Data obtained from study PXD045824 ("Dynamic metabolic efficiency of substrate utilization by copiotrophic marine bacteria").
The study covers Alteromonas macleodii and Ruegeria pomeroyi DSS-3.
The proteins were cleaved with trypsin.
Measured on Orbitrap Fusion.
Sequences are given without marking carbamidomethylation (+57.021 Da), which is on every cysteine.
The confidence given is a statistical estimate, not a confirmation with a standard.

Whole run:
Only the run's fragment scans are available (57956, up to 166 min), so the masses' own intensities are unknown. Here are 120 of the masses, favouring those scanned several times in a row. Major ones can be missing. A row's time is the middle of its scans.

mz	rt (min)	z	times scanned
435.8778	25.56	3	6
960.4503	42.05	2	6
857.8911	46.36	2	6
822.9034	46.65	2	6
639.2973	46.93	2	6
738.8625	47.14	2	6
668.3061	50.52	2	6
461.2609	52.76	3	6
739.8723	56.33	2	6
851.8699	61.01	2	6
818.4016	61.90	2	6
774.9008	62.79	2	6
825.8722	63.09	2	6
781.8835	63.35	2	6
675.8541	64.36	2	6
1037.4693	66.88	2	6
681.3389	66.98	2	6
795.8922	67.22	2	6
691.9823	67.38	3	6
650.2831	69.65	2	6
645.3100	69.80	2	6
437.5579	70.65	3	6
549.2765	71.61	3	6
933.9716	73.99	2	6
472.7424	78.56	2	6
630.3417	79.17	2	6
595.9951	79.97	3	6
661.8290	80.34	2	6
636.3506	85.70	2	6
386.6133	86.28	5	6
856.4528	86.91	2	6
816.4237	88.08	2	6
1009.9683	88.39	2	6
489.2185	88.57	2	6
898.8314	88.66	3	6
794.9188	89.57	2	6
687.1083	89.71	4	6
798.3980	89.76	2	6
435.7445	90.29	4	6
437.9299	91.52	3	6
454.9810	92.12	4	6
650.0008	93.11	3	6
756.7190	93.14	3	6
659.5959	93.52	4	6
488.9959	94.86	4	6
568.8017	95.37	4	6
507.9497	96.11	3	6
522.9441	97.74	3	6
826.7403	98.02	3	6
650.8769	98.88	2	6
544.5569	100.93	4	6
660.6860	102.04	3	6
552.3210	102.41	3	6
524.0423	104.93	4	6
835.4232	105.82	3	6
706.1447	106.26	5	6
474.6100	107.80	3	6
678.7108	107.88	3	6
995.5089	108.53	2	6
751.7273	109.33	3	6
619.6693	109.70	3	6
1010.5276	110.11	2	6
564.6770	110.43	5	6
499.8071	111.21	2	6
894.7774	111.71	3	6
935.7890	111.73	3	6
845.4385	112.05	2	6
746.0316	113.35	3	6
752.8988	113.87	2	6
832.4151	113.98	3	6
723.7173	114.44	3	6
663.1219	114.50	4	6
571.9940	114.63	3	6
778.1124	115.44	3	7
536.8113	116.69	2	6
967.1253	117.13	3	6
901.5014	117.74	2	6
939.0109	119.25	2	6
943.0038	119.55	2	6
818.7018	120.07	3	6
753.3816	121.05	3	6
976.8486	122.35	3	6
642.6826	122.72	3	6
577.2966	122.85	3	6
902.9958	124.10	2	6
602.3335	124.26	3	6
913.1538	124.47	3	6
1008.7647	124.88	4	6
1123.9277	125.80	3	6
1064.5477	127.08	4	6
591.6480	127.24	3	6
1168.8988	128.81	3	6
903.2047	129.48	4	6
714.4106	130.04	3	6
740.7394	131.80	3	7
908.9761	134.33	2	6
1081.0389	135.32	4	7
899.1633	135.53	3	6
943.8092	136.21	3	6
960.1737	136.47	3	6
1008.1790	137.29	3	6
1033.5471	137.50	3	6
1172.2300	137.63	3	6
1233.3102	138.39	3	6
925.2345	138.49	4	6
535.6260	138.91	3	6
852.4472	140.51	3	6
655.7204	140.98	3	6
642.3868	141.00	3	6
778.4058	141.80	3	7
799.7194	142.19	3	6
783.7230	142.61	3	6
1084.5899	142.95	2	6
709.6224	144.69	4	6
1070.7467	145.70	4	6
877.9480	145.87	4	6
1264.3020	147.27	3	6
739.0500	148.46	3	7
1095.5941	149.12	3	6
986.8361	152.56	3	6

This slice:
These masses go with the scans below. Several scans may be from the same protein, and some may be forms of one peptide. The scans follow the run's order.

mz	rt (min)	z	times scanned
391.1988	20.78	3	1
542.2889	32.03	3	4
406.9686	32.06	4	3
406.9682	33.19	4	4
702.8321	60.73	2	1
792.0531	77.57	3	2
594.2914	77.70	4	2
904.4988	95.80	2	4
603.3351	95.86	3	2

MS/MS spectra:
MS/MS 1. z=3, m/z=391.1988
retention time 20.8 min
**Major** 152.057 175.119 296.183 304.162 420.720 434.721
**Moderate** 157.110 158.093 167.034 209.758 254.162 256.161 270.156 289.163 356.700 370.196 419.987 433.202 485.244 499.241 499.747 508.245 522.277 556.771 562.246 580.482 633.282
Possible sequences:
- RRPEAEEER (confidence 0.99)
Labelled peaks: 304.162 -> y2 | 434.721 -> b7²⁺ | 296.183 -> b2-NH3 | 175.119 -> y1 | 270.156 -> b4²⁺ | 370.196 -> b6²⁺ | 508.245 -> y8²⁺ | 522.277 -> b4-NH3 | 562.246 -> y4 | 633.282 -> y5 | 433.202 -> y3 | 254.162 -> internal RP | 499.241 -> b8²⁺ | 157.110 -> b2²⁺ | 158.093 -> y1-NH3

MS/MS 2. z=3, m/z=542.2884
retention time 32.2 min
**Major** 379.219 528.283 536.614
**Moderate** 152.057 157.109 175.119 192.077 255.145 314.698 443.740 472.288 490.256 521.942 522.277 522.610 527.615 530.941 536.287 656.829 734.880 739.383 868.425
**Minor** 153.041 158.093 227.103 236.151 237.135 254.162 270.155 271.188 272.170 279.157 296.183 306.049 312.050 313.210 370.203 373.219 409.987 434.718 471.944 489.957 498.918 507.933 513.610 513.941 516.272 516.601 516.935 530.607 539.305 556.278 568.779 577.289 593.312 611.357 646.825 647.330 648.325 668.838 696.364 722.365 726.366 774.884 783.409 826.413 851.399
Compared with scan 1, the neutral mass is about 453.27 Da heavier. Recurring here: that scan's b2²⁺, b4²⁺, b7²⁺ and y1. Shifted by that mass, divided by the ion's charge: that scan's y8²⁺ to 734.880 (y12²⁺ here).
Possible sequences:
- RRPEAEEERVTPR (confidence 0.99)
Labelled peaks: 536.614 -> prec-NH3³⁺ | 379.219 -> y6²⁺ | 522.277 -> b4-NH3 | 656.829 -> y11²⁺ | 490.256 -> y12³⁺ | 314.698 -> y5²⁺ | 536.287 -> prec-H2O³⁺ | 443.740 -> y7²⁺ | 734.880 -> y12²⁺ | 175.119 -> y1 | 157.109 -> b2²⁺ | 868.425 -> b7 | 472.288 -> y4 | 739.383 -> b6 | 255.145 -> y2-NH3 | 851.399 -> b7-NH3 | 296.183 -> b2-NH3 | 726.366 -> y12-NH3²⁺ | 272.170 -> y2 | 722.365 -> b6-NH3 | 254.162 -> y2-H2O | 434.718 -> b7²⁺ | 568.779 -> b9-NH3²⁺ | 593.312 -> b5-NH3 | 313.210 -> b2 | 373.219 -> y3 | 270.155 -> b4²⁺ | 611.357 -> y5-NH3 | 577.289 -> b9²⁺ | 539.305 -> b4 | 668.838 -> b11-NH3²⁺ | 227.103 -> internal PE | 158.093 -> y1-NH3

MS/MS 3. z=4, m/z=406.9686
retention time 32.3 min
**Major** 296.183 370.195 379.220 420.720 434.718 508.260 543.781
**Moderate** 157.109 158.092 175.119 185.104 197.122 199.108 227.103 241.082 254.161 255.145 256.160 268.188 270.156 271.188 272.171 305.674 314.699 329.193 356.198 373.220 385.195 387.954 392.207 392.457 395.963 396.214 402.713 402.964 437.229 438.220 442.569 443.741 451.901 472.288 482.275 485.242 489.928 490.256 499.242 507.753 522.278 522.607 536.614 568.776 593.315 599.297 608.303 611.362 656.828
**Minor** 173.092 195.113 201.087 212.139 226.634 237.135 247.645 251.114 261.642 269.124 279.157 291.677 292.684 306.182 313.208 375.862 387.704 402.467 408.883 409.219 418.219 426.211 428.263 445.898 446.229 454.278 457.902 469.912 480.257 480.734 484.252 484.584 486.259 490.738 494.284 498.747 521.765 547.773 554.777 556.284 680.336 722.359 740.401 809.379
Same neutral mass as scan 2, at another charge and at about the same time. Shared peaks include scan 2's y2, y3, y4, y5²⁺, y6²⁺, y7²⁺, y11²⁺ and y12³⁺.
Possible sequences:
- RRPEAEEERVTPR (confidence 0.99)
Labelled peaks: 379.220 -> y6²⁺ | 434.718 -> b7²⁺ | 296.183 -> b2-NH3 | 543.781 -> y9²⁺ | 370.195 -> b6²⁺ | 508.260 -> y8²⁺ | 272.171 -> y2 | 472.288 -> y4 | 499.242 -> b8²⁺ | 314.699 -> y5²⁺ | 175.119 -> y1 | 490.256 -> y12³⁺ | 373.220 -> y3 | 443.741 -> y7²⁺ | 385.195 -> b9³⁺ | 522.278 -> b4-NH3 | 451.901 -> b11³⁺ | 255.145 -> y2-NH3 | 254.161 -> y2-H2O | 270.156 -> b4²⁺ | 568.776 -> b9-NH3²⁺ | 656.828 -> y11²⁺ | 402.713 -> prec-NH3⁴⁺ | 157.109 -> b2²⁺ | 402.964 -> prec-NH3⁴⁺ iso1 | 599.297 -> y10-H2O²⁺ | 608.303 -> y10²⁺ | 593.315 -> b5-NH3 | 438.220 -> y11³⁺ | 227.103 -> internal PE | 305.674 -> b5²⁺ | 199.108 -> internal TP | 197.122 -> b3-NH3²⁺ | 611.362 -> y5-NH3 | 158.092 -> y1-NH3 | 454.278 -> y4-H2O | 722.359 -> b6-NH3 | 306.182 -> y5-NH3²⁺ | 313.208 -> b2 | 402.467 -> prec-H2O⁴⁺ | 418.219 -> b10³⁺ | 740.401 -> y6-NH3 | 201.087 -> internal EA | 484.584 -> b12³⁺ iso1 | 173.092 -> internal EA-CO | 484.252 -> b12³⁺ | 261.642 -> b4-NH3²⁺

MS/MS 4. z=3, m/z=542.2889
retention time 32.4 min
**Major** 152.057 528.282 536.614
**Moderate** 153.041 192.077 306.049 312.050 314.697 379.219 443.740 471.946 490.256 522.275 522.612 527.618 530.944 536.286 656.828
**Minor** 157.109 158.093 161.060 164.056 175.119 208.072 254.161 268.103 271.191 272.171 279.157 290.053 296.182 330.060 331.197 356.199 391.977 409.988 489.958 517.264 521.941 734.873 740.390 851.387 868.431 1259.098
The same neutral mass as scan 3, at another charge and at about the same time. The peaks in common include scan 3's b2²⁺, y1, y2, y5²⁺, y6²⁺, y7²⁺, y11²⁺ and y12³⁺.
Possible sequences:
- RRPEAEEERVTPR (confidence 0.99)
Labelled peaks: 536.614 -> prec-NH3³⁺ | 379.219 -> y6²⁺ | 490.256 -> y12³⁺ | 656.828 -> y11²⁺ | 522.275 -> b4-NH3 | 536.286 -> prec-H2O³⁺ | 443.740 -> y7²⁺ | 314.697 -> y5²⁺ | 175.119 -> y1 | 734.873 -> y12²⁺ | 272.171 -> y2 | 296.182 -> b2-NH3 | 868.431 -> b7 | 157.109 -> b2²⁺ | 254.161 -> y2-H2O | 158.093 -> y1-NH3

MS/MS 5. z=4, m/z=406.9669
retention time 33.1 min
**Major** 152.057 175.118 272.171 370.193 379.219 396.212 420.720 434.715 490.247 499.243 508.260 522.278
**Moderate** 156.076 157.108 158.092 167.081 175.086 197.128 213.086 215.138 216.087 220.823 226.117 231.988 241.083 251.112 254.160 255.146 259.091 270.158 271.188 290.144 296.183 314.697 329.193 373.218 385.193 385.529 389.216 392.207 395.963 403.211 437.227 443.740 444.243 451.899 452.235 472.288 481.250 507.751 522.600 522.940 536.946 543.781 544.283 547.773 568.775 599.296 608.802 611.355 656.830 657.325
Same neutral mass as scan 2, at another charge. Shared peaks include scan 2's y2, y3, y4, y5²⁺, y6²⁺, y7²⁺, y11²⁺ and y12³⁺.
Possible sequences:
- RRPEAEEERVTPR (confidence 0.99)
Labelled peaks: 379.219 -> y6²⁺ | 434.715 -> b7²⁺ | 490.247 -> y12³⁺ | 175.118 -> y1 | 370.193 -> b6²⁺ | 508.260 -> y8²⁺ | 499.243 -> b8²⁺ | 272.171 -> y2 | 522.278 -> b4-NH3 | 296.183 -> b2-NH3 | 373.218 -> y3 | 472.288 -> y4 | 255.146 -> y2-NH3 | 443.740 -> y7²⁺ | 314.697 -> y5²⁺ | 157.108 -> b2²⁺ | 599.296 -> y10-H2O²⁺ | 543.781 -> y9²⁺ | 385.529 -> b9³⁺ iso1 | 568.775 -> b9-NH3²⁺ | 656.830 -> y11²⁺ | 385.193 -> b9³⁺ | 611.355 -> y5-NH3 | 451.899 -> b11³⁺ | 254.160 -> y2-H2O | 158.092 -> y1-NH3 | 270.158 -> b4²⁺ | 290.144 -> b7³⁺ | 259.091 -> internal EE | 241.083 -> internal EE-H2O

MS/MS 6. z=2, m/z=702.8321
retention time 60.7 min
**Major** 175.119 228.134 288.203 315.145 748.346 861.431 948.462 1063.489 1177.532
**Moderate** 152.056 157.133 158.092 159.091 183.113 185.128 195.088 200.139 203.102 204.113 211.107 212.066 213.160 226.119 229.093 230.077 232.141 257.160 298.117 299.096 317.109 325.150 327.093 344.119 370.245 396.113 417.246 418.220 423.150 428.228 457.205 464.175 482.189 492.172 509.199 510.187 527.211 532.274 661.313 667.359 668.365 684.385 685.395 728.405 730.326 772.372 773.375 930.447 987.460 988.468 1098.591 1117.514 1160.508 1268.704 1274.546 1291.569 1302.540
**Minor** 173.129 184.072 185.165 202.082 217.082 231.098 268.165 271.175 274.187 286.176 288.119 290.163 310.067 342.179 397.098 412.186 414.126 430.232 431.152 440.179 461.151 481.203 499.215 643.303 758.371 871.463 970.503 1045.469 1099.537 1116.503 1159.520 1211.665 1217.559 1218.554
Possible sequences:
- LNNDSLSEDEIR (confidence 0.99)
Labelled peaks: 748.346 -> y6 | 948.462 -> y8 | 175.119 -> y1 | 1177.532 -> y10 | 861.431 -> y7 | 228.134 -> b2 | 288.203 -> y2 | 1063.489 -> y9 | 417.246 -> y3 | 661.313 -> y5 | 532.274 -> y4 | 211.107 -> b2-NH3 | 229.093 -> internal NN | 1291.569 -> y11 | 230.077 -> internal ND | 930.447 -> y8-H2O | 1160.508 -> y10-NH3 | 158.092 -> y1-NH3 | 200.139 -> a2 | 299.096 -> internal NDS-H2O | 325.150 -> b3-NH3 | 344.119 -> internal NND | 1274.546 -> y11-NH3 | 317.109 -> internal NDS | 457.205 -> b4 | 527.211 -> b5-NH3 | 1159.520 -> y10-H2O | 271.175 -> y2-NH3 | 1045.469 -> y9-H2O | 342.179 -> b3 | 431.152 -> internal NNDS | 440.179 -> b4-NH3 | 202.082 -> internal ND-CO | 461.151 -> internal SEDE | 217.082 -> internal SE | 643.303 -> y5-H2O
Likely co-fragmented peptide: LATEGGTPQEWGR [z=2] - 185.128 -> b2 | 232.141 -> y2 | 286.176 -> b3 | 418.220 -> y3 | 772.372 -> y6 | 987.460 -> y9 | 1116.503 -> y10 | 1217.559 -> y11

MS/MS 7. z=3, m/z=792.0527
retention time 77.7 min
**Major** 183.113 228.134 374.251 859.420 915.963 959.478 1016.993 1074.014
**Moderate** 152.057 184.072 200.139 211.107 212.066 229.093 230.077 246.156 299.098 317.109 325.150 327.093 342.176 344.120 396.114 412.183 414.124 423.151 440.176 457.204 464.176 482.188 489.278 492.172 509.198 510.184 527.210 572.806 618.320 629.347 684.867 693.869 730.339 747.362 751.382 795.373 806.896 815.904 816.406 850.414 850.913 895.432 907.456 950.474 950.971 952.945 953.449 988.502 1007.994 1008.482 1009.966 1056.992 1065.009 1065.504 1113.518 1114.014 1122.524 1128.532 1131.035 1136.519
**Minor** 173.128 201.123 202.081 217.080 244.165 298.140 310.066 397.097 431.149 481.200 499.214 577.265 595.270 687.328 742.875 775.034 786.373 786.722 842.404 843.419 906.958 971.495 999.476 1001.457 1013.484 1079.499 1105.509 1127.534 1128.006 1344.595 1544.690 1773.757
Against scan 6, this peptide measures about 969.49 Da heavier. Shared peaks include that scan's b2, b3 and b4.
Possible sequences:
- LNNDSLSEDEIRQIEEDRAK (confidence 0.99)
Labelled peaks: 859.420 -> y14²⁺ | 959.478 -> y16²⁺ | 1074.014 -> y18²⁺ | 228.134 -> b2 | 915.963 -> y15²⁺ | 1016.993 -> y17²⁺ | 374.251 -> y3 | 693.869 -> y11²⁺ | 211.107 -> b2-NH3 | 1065.504 -> y18-NH3²⁺ | 1131.035 -> y19²⁺ | 816.406 -> y13²⁺ iso1 | 751.382 -> y12²⁺ | 629.347 -> y10²⁺ | 950.971 -> y16-NH3²⁺ | 815.904 -> y13²⁺ | 850.913 -> y14-NH3²⁺ | 489.278 -> y4 | 1122.524 -> y19-NH3²⁺ | 229.093 -> internal NN | 200.139 -> a2 | 1008.482 -> y17-NH3²⁺ | 1065.009 -> y18-H2O²⁺ | 950.474 -> y16-H2O²⁺ | 618.320 -> y5 | 747.362 -> y6 | 230.077 -> internal ND | 457.204 -> b4 | 850.414 -> y14-H2O²⁺ | 344.120 -> internal NND | 325.150 -> b3-NH3 | 299.098 -> internal NDS-H2O | 572.806 -> y9²⁺ | 527.210 -> b5-NH3 | 907.456 -> y15-NH3²⁺ | 342.176 -> b3 | 440.176 -> b4-NH3 | 1007.994 -> y17-H2O²⁺ | 988.502 -> y8 | 806.896 -> y13-H2O²⁺ | 684.867 -> y11-H2O²⁺ | 317.109 -> internal NDS | 730.339 -> y6-NH3 | 786.373 -> prec-NH3³⁺ | 906.958 -> y15-H2O²⁺ | 742.875 -> y12-NH3²⁺ | 1105.509 -> b19-H2O²⁺ | 431.149 -> internal NNDS | 201.123 -> y2-NH3 | 217.080 -> internal SE | 843.419 -> y7-NH3 | 202.081 -> internal ND-CO

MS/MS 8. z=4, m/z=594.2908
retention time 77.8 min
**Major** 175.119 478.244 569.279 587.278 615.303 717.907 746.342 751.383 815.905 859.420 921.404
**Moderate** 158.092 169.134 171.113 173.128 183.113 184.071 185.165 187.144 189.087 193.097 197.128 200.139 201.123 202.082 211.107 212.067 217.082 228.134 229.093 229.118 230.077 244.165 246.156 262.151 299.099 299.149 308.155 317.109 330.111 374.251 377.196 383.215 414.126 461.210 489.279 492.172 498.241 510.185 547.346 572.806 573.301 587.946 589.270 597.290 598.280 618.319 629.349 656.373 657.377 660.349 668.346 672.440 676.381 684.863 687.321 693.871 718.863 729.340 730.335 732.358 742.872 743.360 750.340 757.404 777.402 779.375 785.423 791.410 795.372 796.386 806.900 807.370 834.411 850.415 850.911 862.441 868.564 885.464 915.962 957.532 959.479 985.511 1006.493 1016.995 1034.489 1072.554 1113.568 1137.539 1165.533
Same neutral mass as scan 7, at another charge and at about the same time. The peaks in common include scan 7's y10²⁺, y11²⁺, y12²⁺, y13²⁺, y14²⁺, y15²⁺, y16²⁺ and y17²⁺.
Possible sequences:
- LNNDSLSEDEIRQIEEDRAK (confidence 0.99)
Labelled peaks: 859.420 -> y14²⁺ | 751.383 -> y12²⁺ | 815.905 -> y13²⁺ | 959.479 -> y16²⁺ | 228.134 -> b2 | 629.349 -> y10²⁺ | 693.871 -> y11²⁺ | 915.962 -> y15²⁺ | 201.123 -> y2-NH3 | 374.251 -> y3 | 618.319 -> y5 | 850.911 -> y14-NH3²⁺ | 211.107 -> b2-NH3 | 850.415 -> y14-H2O²⁺ | 489.279 -> y4 | 806.900 -> y13-H2O²⁺ | 299.099 -> internal NDS-H2O | 1016.995 -> y17²⁺ | 572.806 -> y9²⁺ | 200.139 -> a2 | 742.872 -> y12-NH3²⁺ | 317.109 -> internal NDS | 730.335 -> y6-NH3 | 684.863 -> y11-H2O²⁺
Likely co-fragmented peptide: SRDIDYGNLMHTAMR [z=3] - 175.119 -> y1 | 377.196 -> y3 | 478.244 -> y4 | 587.278 -> b5 | 615.303 -> y5 | 746.342 -> y6 | 750.340 -> b6 | 921.404 -> b8 | 1034.489 -> b9 | 1165.533 -> b10

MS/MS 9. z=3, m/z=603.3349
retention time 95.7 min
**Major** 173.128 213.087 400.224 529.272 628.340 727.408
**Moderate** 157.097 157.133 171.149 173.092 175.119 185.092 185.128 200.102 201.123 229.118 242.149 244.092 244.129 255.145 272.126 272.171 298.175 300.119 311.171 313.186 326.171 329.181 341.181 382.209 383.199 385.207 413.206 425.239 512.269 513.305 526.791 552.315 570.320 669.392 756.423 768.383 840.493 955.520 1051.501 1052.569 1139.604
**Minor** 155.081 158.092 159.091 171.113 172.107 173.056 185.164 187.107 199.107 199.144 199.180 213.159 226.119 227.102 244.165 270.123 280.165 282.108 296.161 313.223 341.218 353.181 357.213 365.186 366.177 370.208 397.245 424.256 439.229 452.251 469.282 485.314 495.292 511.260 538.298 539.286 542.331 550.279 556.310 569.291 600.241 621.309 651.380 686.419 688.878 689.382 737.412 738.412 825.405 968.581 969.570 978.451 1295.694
Possible sequences:
- SIQALGVSPDIVVEQPR (confidence 0.99)
Labelled peaks: 628.340 -> y5 | 727.408 -> y6 | 529.272 -> y4 | 173.128 -> a2 | 213.087 -> internal PD | 329.181 -> b3 | 272.171 -> y2 | 255.145 -> y2-NH3 | 1052.569 -> y9 | 201.123 -> b2 | 840.493 -> y7 | 300.119 -> internal SPD | 326.171 -> internal PDI | 955.520 -> y8 | 382.209 -> b4-H2O | 1139.604 -> y10 | 175.119 -> y1 | 200.102 -> internal QA | 185.128 -> internal AL | 185.092 -> internal SP | 313.186 -> internal IQA | 669.392 -> b7 | 552.315 -> b6-H2O | 242.149 -> internal IQ | 570.320 -> b6 | 157.133 -> internal AL-CO | 171.149 -> internal VV-CO | 157.097 -> internal GV | 526.791 -> y9²⁺ | 244.129 -> internal GVS | 425.239 -> internal PDIV | 413.206 -> internal SPDI | 513.305 -> b5 | 229.118 -> internal DI | 311.171 -> b3-H2O | 756.423 -> b8 | 341.181 -> internal GVSP | 495.292 -> b5-H2O | 185.164 -> internal IV-CO | 511.260 -> y4-H2O | 199.144 -> internal VV | 651.380 -> b7-H2O | 738.412 -> b8-H2O | 1295.694 -> y12 | 213.159 -> internal IV | 172.107 -> internal QA-CO | 187.107 -> internal VS | 171.113 -> internal LG | 370.208 -> internal QALG | 282.108 -> internal SPD-H2O | 341.218 -> internal ALGV | 226.119 -> internal QP | 357.213 -> internal LGVS | 158.092 -> y1-NH3 | 542.331 -> a6

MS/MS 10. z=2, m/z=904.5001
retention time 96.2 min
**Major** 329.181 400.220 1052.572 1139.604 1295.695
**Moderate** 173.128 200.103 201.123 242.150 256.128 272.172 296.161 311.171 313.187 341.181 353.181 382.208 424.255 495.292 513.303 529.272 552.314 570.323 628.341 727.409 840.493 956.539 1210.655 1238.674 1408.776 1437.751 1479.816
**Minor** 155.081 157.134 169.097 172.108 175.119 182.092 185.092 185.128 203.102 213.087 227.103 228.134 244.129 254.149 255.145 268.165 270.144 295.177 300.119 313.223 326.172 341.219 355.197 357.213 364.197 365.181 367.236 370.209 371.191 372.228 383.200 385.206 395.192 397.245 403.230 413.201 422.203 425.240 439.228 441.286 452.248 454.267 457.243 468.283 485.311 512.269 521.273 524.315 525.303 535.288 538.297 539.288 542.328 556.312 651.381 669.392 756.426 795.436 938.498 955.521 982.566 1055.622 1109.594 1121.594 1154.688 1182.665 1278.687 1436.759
The same neutral mass as scan 9, in a different charge state and at about the same time. The peaks in common include that scan's y4, y5, y6, y7, y8, y9, y10 and y12.
Possible sequences:
- SIQALGVSPDIVVEQPR (confidence 0.99)
Labelled peaks: 1295.695 -> y12 | 1139.604 -> y10 | 1052.572 -> y9 | 400.220 -> b4 | 329.181 -> b3 | 1408.776 -> b14 | 840.493 -> y7 | 1238.674 -> y11 | 173.128 -> a2 | 382.208 -> b4-H2O | 200.103 -> internal QA | 1479.816 -> y14 | 201.123 -> b2 | 313.187 -> internal IQA | 272.172 -> y2 | 628.341 -> y5 | 552.314 -> b6-H2O | 341.181 -> internal GVSP | 727.409 -> y6 | 570.323 -> b6 | 311.171 -> b3-H2O | 529.272 -> y4 | 495.292 -> b5-H2O | 513.303 -> b5 | 955.521 -> y8 | 255.145 -> y2-NH3 | 172.108 -> internal QA-CO | 175.119 -> y1 | 669.392 -> b7 | 485.311 -> a5 | 185.128 -> internal AL | 651.381 -> b7-H2O | 326.172 -> internal PDI | 795.436 -> y15-H2O²⁺ | 213.087 -> internal PD | 425.240 -> internal PDIV | 341.219 -> internal ALGV | 413.201 -> internal SPDI | 185.092 -> internal SP | 542.328 -> a6 | 300.119 -> internal SPD | 244.129 -> internal GVS | 1121.594 -> y10-H2O | 756.426 -> b8 | 938.498 -> y8-NH3 | 357.213 -> internal LGVS | 157.134 -> internal AL-CO
Likely co-fragmented peptide: AAVQEGVVVGGGVALVQAGK [z=2] - 242.150 -> b3 | 370.209 -> b4 | 403.230 -> y4 | 1055.622 -> y12 | 1154.688 -> y13

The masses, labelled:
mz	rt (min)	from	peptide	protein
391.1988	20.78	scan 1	RRPEAEEER	Carboxyl-terminal protease family protein (Q5LLV9)
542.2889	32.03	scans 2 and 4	RRPEAEEERVTPR	Carboxyl-terminal protease family protein (Q5LLV9)
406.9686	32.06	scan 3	RRPEAEEERVTPR	Carboxyl-terminal protease family protein (Q5LLV9)
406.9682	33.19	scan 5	RRPEAEEERVTPR	Carboxyl-terminal protease family protein (Q5LLV9)
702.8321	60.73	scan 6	LNNDSLSEDEIR	Carboxyl-terminal protease family protein (Q5LLV9)
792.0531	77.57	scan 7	LNNDSLSEDEIRQIEEDRAK	Carboxyl-terminal protease family protein (Q5LLV9)
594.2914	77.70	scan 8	LNNDSLSEDEIRQIEEDRAK	Carboxyl-terminal protease family protein (Q5LLV9)
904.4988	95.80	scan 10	SIQALGVSPDIVVEQPR	Carboxyl-terminal protease family protein (Q5LLV9)
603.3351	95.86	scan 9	SIQALGVSPDIVVEQPR	Carboxyl-terminal protease family protein (Q5LLV9)

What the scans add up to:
- Scans 1, 2, 3, 4, 5, 6, 7, 8, 9 and 10: 5 peptides of Carboxyl-terminal protease family protein (SPO3812, Q5LLV9). These scans cover residues 353-382 and 393-412 of its 443 residues.